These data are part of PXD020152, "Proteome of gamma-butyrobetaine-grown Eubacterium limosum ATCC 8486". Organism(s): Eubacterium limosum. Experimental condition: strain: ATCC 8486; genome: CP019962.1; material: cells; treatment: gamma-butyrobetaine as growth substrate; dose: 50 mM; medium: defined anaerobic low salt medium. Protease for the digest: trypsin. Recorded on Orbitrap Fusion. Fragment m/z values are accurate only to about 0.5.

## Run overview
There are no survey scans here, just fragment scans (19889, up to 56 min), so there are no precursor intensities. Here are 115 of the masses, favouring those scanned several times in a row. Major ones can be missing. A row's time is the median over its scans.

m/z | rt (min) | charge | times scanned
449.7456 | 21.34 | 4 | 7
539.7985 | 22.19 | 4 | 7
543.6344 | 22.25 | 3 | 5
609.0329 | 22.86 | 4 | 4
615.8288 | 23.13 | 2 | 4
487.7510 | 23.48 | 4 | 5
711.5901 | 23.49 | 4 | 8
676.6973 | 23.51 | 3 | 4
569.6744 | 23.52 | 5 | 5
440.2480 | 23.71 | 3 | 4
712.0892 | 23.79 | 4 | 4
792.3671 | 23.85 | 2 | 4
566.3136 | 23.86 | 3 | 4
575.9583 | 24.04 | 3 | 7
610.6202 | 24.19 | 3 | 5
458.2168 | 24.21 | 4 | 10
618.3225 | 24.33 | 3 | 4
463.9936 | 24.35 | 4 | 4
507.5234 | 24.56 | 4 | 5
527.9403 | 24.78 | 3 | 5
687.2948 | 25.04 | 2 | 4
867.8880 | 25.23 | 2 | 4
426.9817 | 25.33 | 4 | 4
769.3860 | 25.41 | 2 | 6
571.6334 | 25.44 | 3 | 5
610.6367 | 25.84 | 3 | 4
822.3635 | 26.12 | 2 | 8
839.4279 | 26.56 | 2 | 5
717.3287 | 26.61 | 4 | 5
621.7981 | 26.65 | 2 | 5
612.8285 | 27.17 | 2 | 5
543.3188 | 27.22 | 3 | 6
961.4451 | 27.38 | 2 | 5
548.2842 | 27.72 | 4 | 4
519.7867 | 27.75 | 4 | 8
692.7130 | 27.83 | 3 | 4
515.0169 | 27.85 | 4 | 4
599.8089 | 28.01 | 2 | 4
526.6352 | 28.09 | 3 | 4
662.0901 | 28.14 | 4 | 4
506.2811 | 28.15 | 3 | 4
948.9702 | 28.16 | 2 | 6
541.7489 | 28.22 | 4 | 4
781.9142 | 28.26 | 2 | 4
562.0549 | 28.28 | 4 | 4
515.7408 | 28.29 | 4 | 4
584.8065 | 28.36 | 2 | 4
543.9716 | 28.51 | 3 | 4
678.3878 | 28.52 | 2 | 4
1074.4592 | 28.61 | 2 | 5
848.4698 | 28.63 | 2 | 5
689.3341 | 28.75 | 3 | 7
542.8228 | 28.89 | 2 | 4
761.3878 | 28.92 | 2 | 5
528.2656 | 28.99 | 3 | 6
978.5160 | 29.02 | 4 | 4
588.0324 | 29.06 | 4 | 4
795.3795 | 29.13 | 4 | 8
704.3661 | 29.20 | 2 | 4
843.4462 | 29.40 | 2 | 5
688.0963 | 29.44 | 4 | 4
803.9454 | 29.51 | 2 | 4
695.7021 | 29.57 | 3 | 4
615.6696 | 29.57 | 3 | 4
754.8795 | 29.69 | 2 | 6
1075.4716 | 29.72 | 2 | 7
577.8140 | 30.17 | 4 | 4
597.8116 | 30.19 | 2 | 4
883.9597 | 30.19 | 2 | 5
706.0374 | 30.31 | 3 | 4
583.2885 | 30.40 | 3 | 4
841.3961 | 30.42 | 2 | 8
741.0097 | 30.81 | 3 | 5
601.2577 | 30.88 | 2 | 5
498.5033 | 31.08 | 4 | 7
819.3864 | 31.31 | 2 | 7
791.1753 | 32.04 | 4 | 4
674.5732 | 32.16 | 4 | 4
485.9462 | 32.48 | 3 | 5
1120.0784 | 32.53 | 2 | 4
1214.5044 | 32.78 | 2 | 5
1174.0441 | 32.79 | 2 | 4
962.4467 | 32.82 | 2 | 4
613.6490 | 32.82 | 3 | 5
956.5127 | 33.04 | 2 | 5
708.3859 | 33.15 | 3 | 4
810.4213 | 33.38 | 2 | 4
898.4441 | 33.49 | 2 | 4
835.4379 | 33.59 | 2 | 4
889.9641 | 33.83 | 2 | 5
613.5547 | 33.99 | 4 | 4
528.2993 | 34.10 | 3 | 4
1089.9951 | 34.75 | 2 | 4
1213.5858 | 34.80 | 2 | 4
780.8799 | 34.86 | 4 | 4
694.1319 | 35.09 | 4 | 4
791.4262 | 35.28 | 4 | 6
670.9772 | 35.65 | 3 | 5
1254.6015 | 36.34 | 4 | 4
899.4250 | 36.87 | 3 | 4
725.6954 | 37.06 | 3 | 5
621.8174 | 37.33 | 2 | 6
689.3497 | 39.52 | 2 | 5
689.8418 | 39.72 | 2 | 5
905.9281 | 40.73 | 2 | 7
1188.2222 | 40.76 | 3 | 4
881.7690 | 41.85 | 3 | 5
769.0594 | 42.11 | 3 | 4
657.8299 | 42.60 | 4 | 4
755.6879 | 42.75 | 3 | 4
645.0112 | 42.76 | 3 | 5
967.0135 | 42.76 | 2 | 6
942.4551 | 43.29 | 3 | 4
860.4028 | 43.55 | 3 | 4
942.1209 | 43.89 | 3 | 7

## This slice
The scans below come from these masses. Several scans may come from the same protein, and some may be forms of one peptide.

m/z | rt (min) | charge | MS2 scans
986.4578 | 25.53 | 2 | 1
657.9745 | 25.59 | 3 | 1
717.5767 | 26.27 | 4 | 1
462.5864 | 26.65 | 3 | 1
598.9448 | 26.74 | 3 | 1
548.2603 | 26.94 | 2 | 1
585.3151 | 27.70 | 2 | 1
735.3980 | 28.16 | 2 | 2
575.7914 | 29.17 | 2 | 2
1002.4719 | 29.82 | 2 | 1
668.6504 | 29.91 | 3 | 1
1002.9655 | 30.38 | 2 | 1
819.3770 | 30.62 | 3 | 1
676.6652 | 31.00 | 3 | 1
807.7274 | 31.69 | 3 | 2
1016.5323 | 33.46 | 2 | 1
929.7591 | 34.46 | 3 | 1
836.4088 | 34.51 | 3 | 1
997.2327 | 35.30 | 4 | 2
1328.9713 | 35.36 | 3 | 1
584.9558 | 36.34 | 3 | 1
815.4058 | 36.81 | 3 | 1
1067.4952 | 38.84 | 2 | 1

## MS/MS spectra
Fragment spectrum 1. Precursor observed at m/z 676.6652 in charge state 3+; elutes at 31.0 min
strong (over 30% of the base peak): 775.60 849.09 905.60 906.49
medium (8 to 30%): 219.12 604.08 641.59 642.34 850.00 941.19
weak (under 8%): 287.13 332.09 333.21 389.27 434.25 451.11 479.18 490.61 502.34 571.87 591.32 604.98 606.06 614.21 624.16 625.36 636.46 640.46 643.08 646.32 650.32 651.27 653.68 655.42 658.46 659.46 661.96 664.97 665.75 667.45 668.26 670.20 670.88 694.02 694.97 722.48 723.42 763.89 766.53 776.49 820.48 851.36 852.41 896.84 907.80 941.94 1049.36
Fragment assignments: 389.27 y3 | 502.34 y4 | 722.48 y6 | 851.36 y7 | 571.87 y9^2 | 636.46 y10^2 | 694.02 y11^2 | 775.60 y12^2 | 849.09 y13^2 | 905.60 y14^2 | 604.08 y14^3 | 941.19 y15^2 | 219.12 b2 | 332.09 b3 | 479.18 b4 | 642.34 b5 | 1049.36 b8 | 653.68 b10^2 | 763.89 b12^2 | 723.42 y6 iso1 | 852.41 y7 iso1
Sequence: FAIFYDEYKEGYINQK, confident, 99%
Protein: LacI family DNA-binding transcriptional regulator (B2M23_15615, A0AAC9QW82)

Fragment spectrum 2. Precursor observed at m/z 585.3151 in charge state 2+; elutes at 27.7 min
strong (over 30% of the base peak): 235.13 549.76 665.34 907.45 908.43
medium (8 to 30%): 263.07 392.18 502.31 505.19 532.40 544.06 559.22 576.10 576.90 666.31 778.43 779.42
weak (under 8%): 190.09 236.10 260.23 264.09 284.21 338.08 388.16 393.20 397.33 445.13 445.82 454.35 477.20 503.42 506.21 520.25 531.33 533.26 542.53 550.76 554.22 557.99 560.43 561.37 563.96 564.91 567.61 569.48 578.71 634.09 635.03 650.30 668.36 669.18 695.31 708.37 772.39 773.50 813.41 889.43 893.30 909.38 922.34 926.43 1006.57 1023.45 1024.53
Fragment assignments: 260.23 y2 | 388.16 y3 | 502.31 y4 | 665.34 y5 | 778.43 y6 | 907.45 y7 | 454.35 y7^2 | 1006.57 y8 | 263.07 b2 | 392.18 b3 | 505.19 b4 | 668.36 b5 | 1023.45 b8 | 889.43 y7-18 | 650.30 b5-18 | 893.30 b7-17 | 235.13 a2 | 477.20 a4 | 576.10 prec-18^2 | 393.20 b3 iso1 | 503.42 y4 iso1 | 506.21 b4 iso1 | 666.31 y5 iso1 | 669.18 b5 iso1 | 779.42 y6 iso1 | 908.43 y7 iso1 | 1024.53 b8 iso1
Sequence: YVEIYNQLK, confident, 99%
Protein: Carbohydrate kinase (B2M23_10880, A0AAC9QUM3)

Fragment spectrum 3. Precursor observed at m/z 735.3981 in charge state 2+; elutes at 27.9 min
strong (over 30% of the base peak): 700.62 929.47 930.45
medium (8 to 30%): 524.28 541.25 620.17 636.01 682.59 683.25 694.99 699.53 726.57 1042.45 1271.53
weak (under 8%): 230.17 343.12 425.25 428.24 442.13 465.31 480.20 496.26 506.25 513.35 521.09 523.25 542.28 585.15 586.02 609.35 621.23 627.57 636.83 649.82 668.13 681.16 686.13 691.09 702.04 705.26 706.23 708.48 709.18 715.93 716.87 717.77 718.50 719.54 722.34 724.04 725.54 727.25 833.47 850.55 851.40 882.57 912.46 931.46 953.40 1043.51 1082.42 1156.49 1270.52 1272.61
Fragment assignments: 506.25 y4 | 620.17 y5 | 929.47 y8 | 1042.45 y9 | 1156.49 y10 | 1271.53 y11 | 636.01 y11^2 | 428.24 b4 | 541.25 b5 | 850.55 b8 | 912.46 y8-17 | 523.25 b5-18 | 524.28 b5-17 | 833.47 b8-17 | 726.57 prec-18^2 | 542.28 b5 iso1 | 851.40 b8 iso1 | 930.45 y8 iso1 | 1043.51 y9 iso1 | 1272.61 y11 iso1
Sequence: VVN[Deamidated]NIPLVNEETK, fairly confident, 85%; VVNN[Deamidated]IPLVNEETK, doubtful, 15%
Protein: LacI family DNA-binding transcriptional regulator (B2M23_15615, A0AAC9QW82)

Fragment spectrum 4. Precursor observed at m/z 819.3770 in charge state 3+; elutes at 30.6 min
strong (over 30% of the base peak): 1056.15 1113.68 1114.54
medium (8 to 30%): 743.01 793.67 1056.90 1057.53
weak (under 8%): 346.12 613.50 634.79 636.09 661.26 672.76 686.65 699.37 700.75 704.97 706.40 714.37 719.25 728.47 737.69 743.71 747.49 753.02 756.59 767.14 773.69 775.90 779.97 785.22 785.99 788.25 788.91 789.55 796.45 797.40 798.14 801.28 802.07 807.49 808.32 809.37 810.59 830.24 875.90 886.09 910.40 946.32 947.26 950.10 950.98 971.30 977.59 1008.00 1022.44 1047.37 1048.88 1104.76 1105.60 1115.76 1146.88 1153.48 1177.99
Fragment assignments: 747.49 y8 | 977.59 y10 | 634.79 y12^2 | 699.37 y13^2 | 886.09 y16^2 | 950.10 y17^2 | 1056.15 y19^2 | 1113.68 y20^2 | 743.01 y20^3 | 346.12 b3 | 798.14 b13^2
Sequence: TEDPDQFIIEYKDDATAGNGEK, confident, 99%
Protein: Phosphoribosylaminoimidazole-succinocarboxamide synthase (purC, A0AAC9QVI7)

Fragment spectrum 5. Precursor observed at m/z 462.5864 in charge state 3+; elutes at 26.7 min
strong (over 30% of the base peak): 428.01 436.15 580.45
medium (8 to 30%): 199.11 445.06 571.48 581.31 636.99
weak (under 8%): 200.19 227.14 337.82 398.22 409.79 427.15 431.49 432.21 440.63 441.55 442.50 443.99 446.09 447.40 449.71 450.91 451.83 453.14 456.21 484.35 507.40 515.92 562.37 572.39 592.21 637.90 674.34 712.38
Fragment assignments: 337.82 y5^2 | 515.92 y8^2 | 580.45 y9^2 | 636.99 y10^2 | 227.14 b2 | 571.48 y9-18^2 | 199.11 a2
Sequence: IIEQLDYINHK, confident, 99%
Protein: Carbohydrate kinase (B2M23_10880, A0AAC9QUM3)

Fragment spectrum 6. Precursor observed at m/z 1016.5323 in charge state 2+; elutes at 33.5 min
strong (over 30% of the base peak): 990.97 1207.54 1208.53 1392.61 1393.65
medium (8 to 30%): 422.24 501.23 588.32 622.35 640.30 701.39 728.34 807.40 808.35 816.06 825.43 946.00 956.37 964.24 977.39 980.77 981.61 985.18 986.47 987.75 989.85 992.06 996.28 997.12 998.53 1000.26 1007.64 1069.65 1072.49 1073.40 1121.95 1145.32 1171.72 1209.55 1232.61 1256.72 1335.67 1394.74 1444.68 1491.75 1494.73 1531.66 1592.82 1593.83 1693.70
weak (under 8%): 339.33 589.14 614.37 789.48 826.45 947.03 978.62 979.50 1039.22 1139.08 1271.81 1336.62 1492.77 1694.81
Fragment assignments: 588.32 y6 | 701.39 y7 | 979.50 y9 | 1207.54 y11 | 1335.67 y12 | 1392.61 y13 | 1491.75 y14 | 1592.82 y15 | 1693.70 y16 | 339.33 b3 | 640.30 b6 | 825.43 b8 | 1444.68 b13 | 422.24 b4-18 | 622.35 b6-18 | 807.40 b8-18 | 1007.64 prec-18^2 | 589.14 y6 iso1 | 826.45 b8 iso1 | 1208.53 y11 iso1 | 1336.62 y12 iso1 | 1393.65 y13 iso1 | 1492.77 y14 iso1 | 1593.83 y15 iso1 | 1694.81 y16 iso1
Sequence: PQITTVGQPMYDIGAIATR, confident, 99%
Protein: LacI family DNA-binding transcriptional regulator (B2M23_15615, A0AAC9QW82)

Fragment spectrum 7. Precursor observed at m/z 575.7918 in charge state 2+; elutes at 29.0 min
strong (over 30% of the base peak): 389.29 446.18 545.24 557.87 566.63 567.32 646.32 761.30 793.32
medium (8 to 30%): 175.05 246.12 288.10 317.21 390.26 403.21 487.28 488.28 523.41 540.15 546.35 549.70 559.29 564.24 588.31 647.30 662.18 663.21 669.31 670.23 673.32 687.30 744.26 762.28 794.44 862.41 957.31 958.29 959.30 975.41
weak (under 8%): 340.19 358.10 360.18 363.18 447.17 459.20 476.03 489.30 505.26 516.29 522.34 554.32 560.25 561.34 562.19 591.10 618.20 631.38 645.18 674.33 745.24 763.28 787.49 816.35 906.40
Fragment assignments: 175.05 y1 | 246.12 y2 | 317.21 y3 | 446.18 y4 | 545.24 y5 | 646.32 y6 | 793.32 y7 | 906.40 y8 | 358.10 b3 | 505.26 b4 | 340.19 b3-18 | 487.28 b4-18 | 588.31 b5-18 | 687.30 b6-18 | 816.35 b7-18 | 566.63 prec-18^2 | 447.17 y4 iso1 | 546.35 y5 iso1 | 647.30 y6 iso1 | 794.44 y7 iso1
Sequence: EDIFTVEAAR, confident, 99%
Protein: Energy-coupling factor transporter ATP-binding protein EcfA2 (B2M23_06510, A0AAC9QT42)

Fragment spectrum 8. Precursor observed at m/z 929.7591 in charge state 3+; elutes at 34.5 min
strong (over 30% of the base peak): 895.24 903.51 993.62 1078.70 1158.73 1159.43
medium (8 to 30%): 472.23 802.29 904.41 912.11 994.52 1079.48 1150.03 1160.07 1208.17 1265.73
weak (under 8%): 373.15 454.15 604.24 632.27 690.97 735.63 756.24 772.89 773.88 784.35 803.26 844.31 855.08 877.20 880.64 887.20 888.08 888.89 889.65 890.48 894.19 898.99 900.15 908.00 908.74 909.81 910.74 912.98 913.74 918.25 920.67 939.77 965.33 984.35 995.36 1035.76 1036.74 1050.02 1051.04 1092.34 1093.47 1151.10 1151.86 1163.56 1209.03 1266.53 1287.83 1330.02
Fragment assignments: 1092.34 y9 | 855.08 y14^2 | 912.11 y15^2 | 993.62 y16^2 | 1050.02 y17^2 | 1078.70 y18^2 | 1158.73 y19^2 | 1208.17 y20^2 | 1265.73 y21^2 | 373.15 b4 | 472.23 b5 | 632.27 b6 | 802.29 b8 | 965.33 b9 | 784.35 b8-18 | 1150.03 y19-17^2 or y19-18^2 | 803.26 b8 iso1 | 1093.47 y9 iso1
Sequence: GAEDVC[Carbamidomethyl]GIYNYNIILSNTDFDHEK, fairly confident, 90%
Protein: LacI family DNA-binding transcriptional regulator (B2M23_15615, A0AAC9QW82)

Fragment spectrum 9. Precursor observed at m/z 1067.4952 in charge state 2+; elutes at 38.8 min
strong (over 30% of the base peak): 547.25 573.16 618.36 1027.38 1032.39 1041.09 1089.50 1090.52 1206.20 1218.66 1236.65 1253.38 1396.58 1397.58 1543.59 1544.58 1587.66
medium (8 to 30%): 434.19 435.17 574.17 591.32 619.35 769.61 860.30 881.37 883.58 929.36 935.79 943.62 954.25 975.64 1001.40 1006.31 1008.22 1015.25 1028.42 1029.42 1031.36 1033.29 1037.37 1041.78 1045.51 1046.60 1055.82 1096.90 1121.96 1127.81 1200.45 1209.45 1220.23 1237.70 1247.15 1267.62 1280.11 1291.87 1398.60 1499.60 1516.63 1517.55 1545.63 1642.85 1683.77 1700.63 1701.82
Fragment assignments: 434.19 y4 | 547.25 y5 | 618.36 y6 | 860.30 y8 | 975.64 y9 | 1089.50 y10 | 1236.65 y11 | 1396.58 y12 | 1543.59 y13 | 1642.85 y14 | 929.36 y16^2 | 591.32 b5 | 1045.51 b8 | 1516.63 b12 | 1587.66 b13 | 1700.63 b14 | 573.16 b5-18 | 881.37 b7-17 | 1027.38 b8-18 | 1499.60 b12-17 | 1683.77 b14-17 | 619.35 y6 iso1 | 1046.60 b8 iso1 | 1090.52 y10 iso1 | 1237.70 y11 iso1 | 1397.58 y12 iso1 | 1517.55 b12 iso1 | 1544.58 y13 iso1 | 1701.82 b14 iso1
Sequence: EFTNVFC[Carbamidomethyl]FNDQ[Deamidated]IALGAMR, fairly confident, 90%; EFTNVFC[Carbamidomethyl]FN[Deamidated]DQIALGAMR, doubtful, 5%
Protein: LacI family DNA-binding transcriptional regulator (B2M23_15615, A0AAC9QW82)

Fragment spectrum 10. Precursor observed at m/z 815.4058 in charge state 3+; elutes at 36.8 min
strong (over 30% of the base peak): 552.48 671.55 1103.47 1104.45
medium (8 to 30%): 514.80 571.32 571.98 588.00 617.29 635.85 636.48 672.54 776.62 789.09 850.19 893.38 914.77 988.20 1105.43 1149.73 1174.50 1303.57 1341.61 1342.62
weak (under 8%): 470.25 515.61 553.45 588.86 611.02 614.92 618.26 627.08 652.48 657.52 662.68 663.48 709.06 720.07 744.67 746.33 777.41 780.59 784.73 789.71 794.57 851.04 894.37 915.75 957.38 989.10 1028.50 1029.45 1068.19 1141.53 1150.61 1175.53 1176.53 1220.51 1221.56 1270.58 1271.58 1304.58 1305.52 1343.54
Fragment assignments: 470.25 y3 | 617.29 y4 | 746.33 y5 | 893.38 y6 | 1103.47 y8 | 552.48 y8^2 | 1174.50 y9 | 588.00 y9^2 | 1303.57 y10 | 652.48 y10^2 | 709.06 y11^2 | 1028.50 b9 | 514.80 b9^2 | 1141.53 b10 | 571.32 b10^2 | 1270.58 b11 | 635.85 b11^2 | 1341.61 b12 | 671.55 b12^2 | 720.07 b13^2 | 776.62 b14^2 | 850.19 b15^2 | 914.77 b16^2 | 988.20 b17^2 | 1068.19 b18^2 | 1149.73 b19^2 | 618.26 y4 iso1 | 894.37 y6 iso1 | 1029.45 b9 iso1 | 1104.45 y8 iso1 | 1175.53 y9 iso1 | 1271.58 b11 iso1 | 1304.58 y10 iso1 | 1342.62 b12 iso1
Sequence: RLPFEEGQALEAPIFEFC[Carbamidomethyl]YK, confident, 99%
Protein: Phosphoribosylaminoimidazole-succinocarboxamide synthase (purC, A0AAC9QVI7)

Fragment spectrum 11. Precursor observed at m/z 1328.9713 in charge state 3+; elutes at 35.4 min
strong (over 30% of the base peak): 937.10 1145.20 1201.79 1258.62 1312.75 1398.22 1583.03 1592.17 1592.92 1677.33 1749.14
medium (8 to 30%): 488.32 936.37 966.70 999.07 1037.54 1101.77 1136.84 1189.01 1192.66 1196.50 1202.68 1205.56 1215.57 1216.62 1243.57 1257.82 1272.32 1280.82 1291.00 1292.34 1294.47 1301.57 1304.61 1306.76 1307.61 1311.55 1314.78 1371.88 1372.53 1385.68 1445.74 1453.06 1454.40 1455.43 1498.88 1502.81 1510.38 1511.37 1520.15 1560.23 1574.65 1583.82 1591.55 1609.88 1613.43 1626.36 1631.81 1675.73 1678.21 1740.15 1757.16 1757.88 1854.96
Relative to scan 8, the neutral mass is about 1197.64 Da heavier. Moved by the same mass, divided by the ion's charge: that scan's y16^2 to 1592.17 (y27^2 here), y18^2 to 1677.33 (y29^2 here), y19^2 to 1757.16 (y30^2 here).
Fragment assignments: 488.32 y4 | 1215.57 y11 | 1609.88 y14 | 1101.77 y19^2 | 1145.20 y20^2 | 1201.79 y21^2 | 1258.62 y22^2 | 1314.78 y23^2 | 1371.88 y24^2 | 1453.06 y25^2 | 1592.17 y27^2 | 1677.33 y29^2 | 1757.16 y30^2 | 1243.57 b11 | 1189.01 b21^2 | 1385.68 b24^2 | 1749.14 b31^2 | 1854.96 y16-17 | 1192.66 y21-18^2 | 1312.75 b23-18^2
Sequence: GAEDVC[Carbamidomethyl]GIYN[Deamidated]YNIILSNTDFDHEKEQNSLGVLVEK, leaning, 65%; GAEDVC[Carbamidomethyl]GIYNYN[Deamidated]IILSNTDFDHEKEQNSLGVLVEK, doubtful, 5%
Protein: LacI family DNA-binding transcriptional regulator (B2M23_15615, A0AAC9QW82), if the peptide is right

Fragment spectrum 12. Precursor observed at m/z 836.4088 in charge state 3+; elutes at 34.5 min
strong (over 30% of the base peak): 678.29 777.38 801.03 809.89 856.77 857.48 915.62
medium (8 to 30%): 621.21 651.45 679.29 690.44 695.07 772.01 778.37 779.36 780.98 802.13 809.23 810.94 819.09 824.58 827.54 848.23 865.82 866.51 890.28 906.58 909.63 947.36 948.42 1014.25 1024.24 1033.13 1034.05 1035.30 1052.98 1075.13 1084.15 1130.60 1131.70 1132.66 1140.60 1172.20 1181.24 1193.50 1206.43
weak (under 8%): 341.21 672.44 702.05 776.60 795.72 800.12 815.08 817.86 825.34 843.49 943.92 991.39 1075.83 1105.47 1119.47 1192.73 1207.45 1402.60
Fragment assignments: 621.21 y6 | 678.29 y7 | 777.38 y8 | 890.28 y9 | 991.39 y10 | 1105.47 y11 | 651.45 y13^2 | 695.07 y14^2 | 780.98 y16^2 | 909.63 y18^2 | 1084.15 y21^2 | 1140.60 y22^2 | 341.21 b3 | 690.44 b6 | 947.36 b8 | 1119.47 b10 | 1206.43 b11 | 1402.60 b13 | 702.05 b13^2 | 809.23 b15^2 | 865.82 b16^2 | 915.62 b17^2 | 943.92 b18^2 | 1024.24 b19^2 | 1052.98 b20^2 | 1130.60 b22^2 | 1181.24 b23^2 | 772.01 y16-18^2 | 1075.13 y21-18^2 | 1131.70 y22-18^2 | 672.44 b6-18 | 856.77 b16-18^2 | 906.58 b17-18^2 | 1172.20 b23-18^2 | 679.29 y7 iso1 | 778.37 y8 iso1 | 948.42 b8 iso1 | 1207.45 b11 iso1
Sequence: NIIDSFEQN[Deamidated]GSPVNTIVGC[Carbamidomethyl]GGVTK, fairly confident, 95%
Protein: Carbohydrate kinase (B2M23_10880, A0AAC9QUM3)

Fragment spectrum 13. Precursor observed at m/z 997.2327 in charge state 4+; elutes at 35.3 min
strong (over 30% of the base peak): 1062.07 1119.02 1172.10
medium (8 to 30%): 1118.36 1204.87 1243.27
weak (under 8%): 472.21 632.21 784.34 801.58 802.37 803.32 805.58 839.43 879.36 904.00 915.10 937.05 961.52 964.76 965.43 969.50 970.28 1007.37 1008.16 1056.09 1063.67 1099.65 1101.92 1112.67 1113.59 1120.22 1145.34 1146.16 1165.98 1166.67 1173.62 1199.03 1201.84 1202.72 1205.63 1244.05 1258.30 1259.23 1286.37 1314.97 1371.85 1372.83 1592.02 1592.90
Fragment assignments: 1145.34 y20^2 | 1201.84 y21^2 | 1258.30 y22^2 | 969.50 y25^3 | 1007.37 y26^3 | 1118.36 y29^3 | 1204.87 y31^3 | 1243.27 y32^3 | 472.21 b5 | 802.37 b8 | 965.43 b9 | 784.34 b8-18 | 803.32 b8 iso1
Sequence: GAEDVC[Carbamidomethyl]GIYNYNIILSNTDFDHEKEQNSLGVLVEK via the M+2 peak, fairly confident, 90%
Protein: LacI family DNA-binding transcriptional regulator (B2M23_15615, A0AAC9QW82)

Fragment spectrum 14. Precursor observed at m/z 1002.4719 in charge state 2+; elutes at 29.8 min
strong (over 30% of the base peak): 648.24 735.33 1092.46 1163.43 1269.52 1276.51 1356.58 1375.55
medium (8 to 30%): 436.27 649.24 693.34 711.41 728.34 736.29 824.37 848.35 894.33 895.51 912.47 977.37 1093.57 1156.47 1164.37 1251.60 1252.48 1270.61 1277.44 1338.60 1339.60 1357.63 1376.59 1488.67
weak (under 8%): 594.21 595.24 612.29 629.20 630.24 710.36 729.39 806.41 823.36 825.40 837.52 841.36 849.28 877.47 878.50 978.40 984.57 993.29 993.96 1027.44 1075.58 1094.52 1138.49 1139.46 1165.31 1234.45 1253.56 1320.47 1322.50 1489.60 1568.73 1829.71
Fragment assignments: 436.27 y3 | 648.24 y5 | 735.33 y6 | 848.35 y7 | 977.37 y8 | 1092.46 y9 | 1163.43 y10 | 1276.51 y11 | 1375.55 y12 | 1488.67 y13 | 837.52 y15^2 | 629.20 b6 | 728.34 b7 | 841.36 b8 | 912.47 b9 | 1027.44 b10 | 1156.47 b11 | 1269.52 b12 | 1356.58 b13 | 1568.73 b15 | 1829.71 b17 | 612.29 b6-17 | 710.36 b7-18 | 711.41 b7-17 | 823.36 b8-18 | 824.37 b8-17 | 894.33 b9-18 | 1138.49 b11-18 | 1251.60 b12-18 | 1252.48 b12-17 | 1338.60 b13-18 | 649.24 y5 iso1 | 729.39 b7 iso1 | 736.29 y6 iso1 | 825.40 b8-17 iso1 | 849.28 y7 iso1 | 978.40 y8 iso1 | 1093.57 y9 iso1 | 1164.37 y10 iso1 | 1253.56 b12-17 iso1 | 1270.61 b12 iso1 | 1277.44 y11 iso1 | 1376.59 y12 iso1 | 1489.60 y13 iso1
Sequence: TNDGQIVLADEISPDTC[Carbamidomethyl]R, confident, 99%
Protein: Phosphoribosylaminoimidazole-succinocarboxamide synthase (purC, A0AAC9QVI7)

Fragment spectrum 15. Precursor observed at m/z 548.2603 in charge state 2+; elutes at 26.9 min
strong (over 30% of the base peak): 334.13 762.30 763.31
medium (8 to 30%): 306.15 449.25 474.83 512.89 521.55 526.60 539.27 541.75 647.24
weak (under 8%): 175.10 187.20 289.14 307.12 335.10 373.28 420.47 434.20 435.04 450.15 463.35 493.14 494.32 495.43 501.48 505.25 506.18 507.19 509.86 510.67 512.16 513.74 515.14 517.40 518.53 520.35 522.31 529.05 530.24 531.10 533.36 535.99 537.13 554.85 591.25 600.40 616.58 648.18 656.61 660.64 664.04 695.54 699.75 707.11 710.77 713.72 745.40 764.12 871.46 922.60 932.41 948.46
Fragment assignments: 434.20 y4 | 647.24 y6 | 762.30 y7 | 474.83 y8^2 | 334.13 b2 | 449.25 b3 | 932.41 b8-17 | 306.15 a2 | 539.27 prec-18^2 | 450.15 b3 iso1 | 648.18 y6 iso1
Sequence: FWDVNTGEK, confident, 99%
Protein: Phosphoribosylaminoimidazole-succinocarboxamide synthase (purC, A0AAC9QVI7)

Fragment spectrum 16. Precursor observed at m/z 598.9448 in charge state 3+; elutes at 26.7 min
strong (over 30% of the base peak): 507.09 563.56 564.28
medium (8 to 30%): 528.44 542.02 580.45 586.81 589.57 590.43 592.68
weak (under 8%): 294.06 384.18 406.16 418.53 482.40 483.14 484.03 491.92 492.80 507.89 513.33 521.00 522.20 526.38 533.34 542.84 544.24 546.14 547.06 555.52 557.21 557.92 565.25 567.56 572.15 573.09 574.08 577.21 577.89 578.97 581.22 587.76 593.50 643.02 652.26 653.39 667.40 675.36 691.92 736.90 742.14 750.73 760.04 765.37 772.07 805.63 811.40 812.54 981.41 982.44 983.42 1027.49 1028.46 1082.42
Fragment assignments: 294.06 y2 | 667.40 y5 | 811.40 y7 | 1027.49 y9 | 564.28 b10^2 | 586.81 y10-18^2 | 592.68 prec-18^3
Sequence: HLDHTYSEGSPFEFK via the M+1 peak, tentative, 55%
Protein: Energy-coupling factor transporter ATP-binding protein EcfA2 (B2M23_06510, A0AAC9QT42), if the peptide is right

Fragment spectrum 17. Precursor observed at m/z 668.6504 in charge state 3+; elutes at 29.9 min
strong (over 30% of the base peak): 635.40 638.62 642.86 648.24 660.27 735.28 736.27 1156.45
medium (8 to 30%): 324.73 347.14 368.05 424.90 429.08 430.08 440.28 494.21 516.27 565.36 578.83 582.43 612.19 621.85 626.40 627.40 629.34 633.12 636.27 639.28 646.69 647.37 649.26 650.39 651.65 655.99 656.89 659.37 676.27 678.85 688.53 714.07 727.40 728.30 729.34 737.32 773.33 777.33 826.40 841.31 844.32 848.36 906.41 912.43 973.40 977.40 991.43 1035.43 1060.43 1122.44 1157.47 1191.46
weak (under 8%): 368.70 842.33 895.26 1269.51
The same neutral mass as scan 14, in a different charge state and at about the same time. Recurring here: that scan's b8, b9, b11, b12, y5, y6, y7 and y8.
Fragment assignments: 648.24 y5 | 324.73 y5^2 | 735.28 y6 | 848.36 y7 | 424.90 y7^2 | 977.40 y8 | 582.43 y10^2 | 638.62 y11^2 | 688.53 y12^2 | 516.27 b5 | 629.34 b6 | 728.30 b7 | 841.31 b8 | 912.43 b9 | 1156.45 b11 | 578.83 b11^2 | 1269.51 b12 | 635.40 b12^2 | 678.85 b13^2 | 727.40 b14^2 | 612.19 b6-17 | 626.40 b12-18^2 | 826.40 b16-18^2 | 906.41 b17-18^2 | 649.26 y5 iso1 | 729.34 b7 iso1 | 736.27 y6 iso1 | 842.33 b8 iso1 | 1157.47 b11 iso1
Sequence: TNDGQIVLADEISPDTC[Carbamidomethyl]R, confident, 99%
Protein: Phosphoribosylaminoimidazole-succinocarboxamide synthase (purC, A0AAC9QVI7)

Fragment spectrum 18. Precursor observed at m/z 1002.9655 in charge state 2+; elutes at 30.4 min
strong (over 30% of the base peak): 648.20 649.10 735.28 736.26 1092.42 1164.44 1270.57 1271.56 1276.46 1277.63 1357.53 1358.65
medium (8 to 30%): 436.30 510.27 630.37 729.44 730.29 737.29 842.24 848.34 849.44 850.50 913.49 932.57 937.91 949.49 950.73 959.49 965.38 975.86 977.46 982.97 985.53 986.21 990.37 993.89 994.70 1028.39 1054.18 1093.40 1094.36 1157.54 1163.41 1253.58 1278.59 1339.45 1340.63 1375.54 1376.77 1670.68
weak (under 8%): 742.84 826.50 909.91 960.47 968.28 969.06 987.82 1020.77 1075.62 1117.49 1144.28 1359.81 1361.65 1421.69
Compared with scan 17, the neutral mass is about 0.99 Da heavier. Shared peaks include that scan's y5, y6, y7 and y8.
Fragment assignments: 436.30 y3 | 648.20 y5 | 735.28 y6 | 848.34 y7 | 977.46 y8 | 1092.42 y9 | 1163.41 y10 | 1276.46 y11 | 1375.54 y12 | 729.44 b7 | 842.24 b8 | 913.49 b9 | 1028.39 b10 | 1157.54 b11 | 1270.57 b12 | 1357.53 b13 | 1670.68 b16 | 959.49 y8-18 | 1253.58 b12-17 | 1339.45 b13-18 | 993.89 prec-18^2 | 730.29 b7 iso1 | 736.26 y6 iso1 | 1093.40 y9 iso1 | 1271.56 b12 iso1 | 1277.63 y11 iso1 | 1358.65 b13 iso1
Sequence: TN[Deamidated]DGQIVLADEISPDTC[Carbamidomethyl]R, leaning, 65%; TNDGQ[Deamidated]IVLADEISPDTC[Carbamidomethyl]R, doubtful, 25%
Protein: Phosphoribosylaminoimidazole-succinocarboxamide synthase (purC, A0AAC9QVI7)

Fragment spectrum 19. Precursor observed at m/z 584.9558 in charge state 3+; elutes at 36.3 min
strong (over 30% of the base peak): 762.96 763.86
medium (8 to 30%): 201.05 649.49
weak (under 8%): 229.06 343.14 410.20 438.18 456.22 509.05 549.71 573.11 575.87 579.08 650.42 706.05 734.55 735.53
Fragment assignments: 649.49 y10^2 | 706.05 y11^2 | 734.55 y12^2 | 762.96 y13^2 | 229.06 b2 | 343.14 b4 | 456.22 b5 | 201.05 a2 | 579.08 prec-18^3
Sequence: DLGGIEEAYEEMLKR, fairly confident, 90%
Protein: Phosphoribosylaminoimidazole-succinocarboxamide synthase (purC, A0AAC9QVI7)

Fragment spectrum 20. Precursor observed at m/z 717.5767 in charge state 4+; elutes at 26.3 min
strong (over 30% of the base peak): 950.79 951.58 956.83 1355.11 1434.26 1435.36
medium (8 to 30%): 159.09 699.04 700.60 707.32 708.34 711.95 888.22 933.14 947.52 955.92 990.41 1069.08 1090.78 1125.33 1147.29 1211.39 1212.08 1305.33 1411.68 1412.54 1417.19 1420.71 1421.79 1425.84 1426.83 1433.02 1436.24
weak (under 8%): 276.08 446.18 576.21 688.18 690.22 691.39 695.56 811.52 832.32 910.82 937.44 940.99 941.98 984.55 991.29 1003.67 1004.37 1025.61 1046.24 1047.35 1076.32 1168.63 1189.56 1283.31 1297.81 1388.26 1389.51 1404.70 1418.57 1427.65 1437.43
Fragment assignments: no ion series assigned
Sequence: no peptide assigned

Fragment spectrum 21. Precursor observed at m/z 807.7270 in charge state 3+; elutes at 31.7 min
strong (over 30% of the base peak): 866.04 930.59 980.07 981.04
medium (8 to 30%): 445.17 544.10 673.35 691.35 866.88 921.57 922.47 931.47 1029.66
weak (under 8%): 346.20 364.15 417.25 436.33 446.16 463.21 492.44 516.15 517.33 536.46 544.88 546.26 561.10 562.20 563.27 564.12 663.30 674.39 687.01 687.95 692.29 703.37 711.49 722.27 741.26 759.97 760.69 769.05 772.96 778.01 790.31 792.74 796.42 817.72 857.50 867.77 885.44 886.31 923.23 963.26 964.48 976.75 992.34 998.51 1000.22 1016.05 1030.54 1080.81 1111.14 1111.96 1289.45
Fragment assignments: 866.04 y15^2 | 930.59 y16^2 | 980.07 y17^2 | 1029.66 y18^2 | 1111.14 y19^2 | 364.15 b3 | 463.21 b4 | 562.20 b5 | 691.35 b6 | 769.05 b14^2 | 1000.22 b18^2 | 921.57 y16-18^2 | 445.17 b4-18 | 544.10 b5-18 | 673.35 b6-18 | 446.16 b4-18 iso1 | 563.27 b5 iso1 | 674.39 b6-18 iso1 | 692.29 b6 iso1
Sequence: EAYVVEPNPETHAVYEGIFEK, confident, 99%
Protein: Carbohydrate kinase (B2M23_10880, A0AAC9QUM3)

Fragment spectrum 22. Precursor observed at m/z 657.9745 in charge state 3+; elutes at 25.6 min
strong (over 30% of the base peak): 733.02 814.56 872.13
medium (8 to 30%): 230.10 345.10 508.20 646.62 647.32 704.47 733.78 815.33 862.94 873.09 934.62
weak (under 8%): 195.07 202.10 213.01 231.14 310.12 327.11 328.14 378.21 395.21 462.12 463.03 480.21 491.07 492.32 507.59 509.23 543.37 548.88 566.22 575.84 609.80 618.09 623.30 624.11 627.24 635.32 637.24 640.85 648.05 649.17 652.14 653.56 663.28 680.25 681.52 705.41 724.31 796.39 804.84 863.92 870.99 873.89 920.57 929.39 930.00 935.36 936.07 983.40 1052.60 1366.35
Fragment assignments: 983.40 y9 | 492.32 y9^2 | 548.88 y10^2 | 647.32 y12^2 | 704.47 y13^2 | 733.02 y14^2 | 814.56 y15^2 | 872.13 y16^2 | 929.39 y17^2 | 230.10 b2 | 345.10 b3 | 508.20 b4 | 680.25 b6 | 623.30 y6-17 | 862.94 y16-18^2 | 213.01 b2-17 | 327.11 b3-18 | 663.28 b6-17 | 480.21 a4 | 509.23 b4 iso1 | 624.11 y6-17 iso1
Sequence: NDDYGDPVINDNHATALK, confident, 99%
Protein: Phosphoribosylaminoimidazole-succinocarboxamide synthase (purC, A0AAC9QVI7)

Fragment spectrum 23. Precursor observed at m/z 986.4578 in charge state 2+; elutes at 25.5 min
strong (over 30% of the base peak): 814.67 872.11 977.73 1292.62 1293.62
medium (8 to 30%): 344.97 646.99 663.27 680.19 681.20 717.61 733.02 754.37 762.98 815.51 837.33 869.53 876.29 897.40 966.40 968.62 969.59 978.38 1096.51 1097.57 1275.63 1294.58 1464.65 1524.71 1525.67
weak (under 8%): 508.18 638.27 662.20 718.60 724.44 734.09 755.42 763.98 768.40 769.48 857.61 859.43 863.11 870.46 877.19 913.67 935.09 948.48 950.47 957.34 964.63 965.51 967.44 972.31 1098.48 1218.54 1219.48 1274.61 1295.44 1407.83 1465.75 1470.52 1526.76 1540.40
Same neutral mass as scan 22, in a different charge state and at about the same time. Recurring here: that scan's b3, b4, b6, y12^2, y14^2, y15^2 and y16^2.
Fragment assignments: 754.37 y7 | 869.53 y8 | 1096.51 y10 | 1292.62 y12 | 646.99 y12^2 | 1464.65 y14 | 733.02 y14^2 | 814.67 y15^2 | 872.11 y16^2 | 344.97 b3 | 508.18 b4 | 680.19 b6 | 876.29 b8 | 1218.54 b11 | 965.51 y9-18 | 966.40 y9-17 | 1274.61 y12-18 | 1275.63 y12-17 | 662.20 b6-18 | 663.27 b6-17 | 972.31 b9-17 | 977.73 prec-18^2 | 978.38 prec-17^2 | 681.20 b6 iso1 | 755.42 y7 iso1 | 870.46 y8 iso1 | 877.19 b8 iso1 | 967.44 y9-17 iso1 | 1097.57 y10 iso1 | 1219.48 b11 iso1 | 1293.62 y12 iso1 | 1465.75 y14 iso1
Sequence: NDDYGDPVINDNHATALK, confident, 99%
Protein: Phosphoribosylaminoimidazole-succinocarboxamide synthase (purC, A0AAC9QVI7)

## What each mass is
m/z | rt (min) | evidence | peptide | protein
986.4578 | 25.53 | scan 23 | NDDYGDPVINDNHATALK | purC
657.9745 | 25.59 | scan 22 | NDDYGDPVINDNHATALK | purC
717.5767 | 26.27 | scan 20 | no label | -
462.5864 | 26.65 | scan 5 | IIEQLDYINHK | Carbohydrate kinase (A0AAC9QUM3)
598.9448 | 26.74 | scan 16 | HLDHTYSEGSPFEFK via the M+1 peak (uncertain) | Energy-coupling factor transporter ATP-binding protein EcfA2 (A0AAC9QT42), if the peptide is right
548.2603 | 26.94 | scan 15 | FWDVNTGEK | purC
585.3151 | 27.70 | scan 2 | YVEIYNQLK | Carbohydrate kinase (A0AAC9QUM3)
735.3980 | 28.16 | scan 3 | VVN[Deamidated]NIPLVNEETK (site uncertain) | LacI family DNA-binding transcriptional regulator (A0AAC9QW82)
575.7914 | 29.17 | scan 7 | EDIFTVEAAR | Energy-coupling factor transporter ATP-binding protein EcfA2 (A0AAC9QT42)
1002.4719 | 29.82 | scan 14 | TNDGQIVLADEISPDTC[Carbamidomethyl]R | purC
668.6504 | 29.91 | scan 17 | TNDGQIVLADEISPDTC[Carbamidomethyl]R | purC
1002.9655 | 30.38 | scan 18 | TN[Deamidated]DGQIVLADEISPDTC[Carbamidomethyl]R (site uncertain) | purC
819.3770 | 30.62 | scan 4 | TEDPDQFIIEYKDDATAGNGEK | purC
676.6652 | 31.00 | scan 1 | FAIFYDEYKEGYINQK | LacI family DNA-binding transcriptional regulator (A0AAC9QW82)
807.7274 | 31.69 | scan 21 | EAYVVEPNPETHAVYEGIFEK | Carbohydrate kinase (A0AAC9QUM3)
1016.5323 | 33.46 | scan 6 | PQITTVGQPMYDIGAIATR | LacI family DNA-binding transcriptional regulator (A0AAC9QW82)
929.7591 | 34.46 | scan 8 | GAEDVC[Carbamidomethyl]GIYNYNIILSNTDFDHEK | LacI family DNA-binding transcriptional regulator (A0AAC9QW82)
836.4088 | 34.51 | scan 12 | NIIDSFEQN[Deamidated]GSPVNTIVGC[Carbamidomethyl]GGVTK | Carbohydrate kinase (A0AAC9QUM3)
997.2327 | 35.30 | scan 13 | GAEDVC[Carbamidomethyl]GIYNYNIILSNTDFDHEKEQNSLGVLVEK via the M+2 peak | LacI family DNA-binding transcriptional regulator (A0AAC9QW82)
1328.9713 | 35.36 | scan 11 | GAEDVC[Carbamidomethyl]GIYN[Deamidated]YNIILSNTDFDHEKEQNSLGVLVEK (uncertain) | LacI family DNA-binding transcriptional regulator (A0AAC9QW82), if the peptide is right
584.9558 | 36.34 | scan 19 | DLGGIEEAYEEMLKR | purC
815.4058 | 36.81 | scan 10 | RLPFEEGQALEAPIFEFC[Carbamidomethyl]YK | purC
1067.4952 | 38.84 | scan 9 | EFTNVFC[Carbamidomethyl]FNDQ[Deamidated]IALGAMR (site uncertain) | LacI family DNA-binding transcriptional regulator (A0AAC9QW82)

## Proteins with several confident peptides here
- Scans 1, 3, 6, 8, 9 and 13: 6 peptides of LacI family DNA-binding transcriptional regulator (B2M23_15615, A0AAC9QW82). These scans cover residues 22-34, 81-115, 180-195, 239-256 and 285-303 of its 337 residues. Scan 11 may belong here too.
- Scans 2, 5, 12 and 21: 4 peptides of Carbohydrate kinase (B2M23_10880, A0AAC9QUM3). These scans cover residues 157-167, 391-414 and 467-496 of its 501 residues.
- Scans 4, 10, 14, 15, 17, 18, 19, 22 and 23: 6 peptides of Phosphoribosylaminoimidazole-succinocarboxamide synthase (purC, A0AAC9QVI7). These scans cover residues 18-39, 104-141, 183-209 and 218-232 of its 235 residues.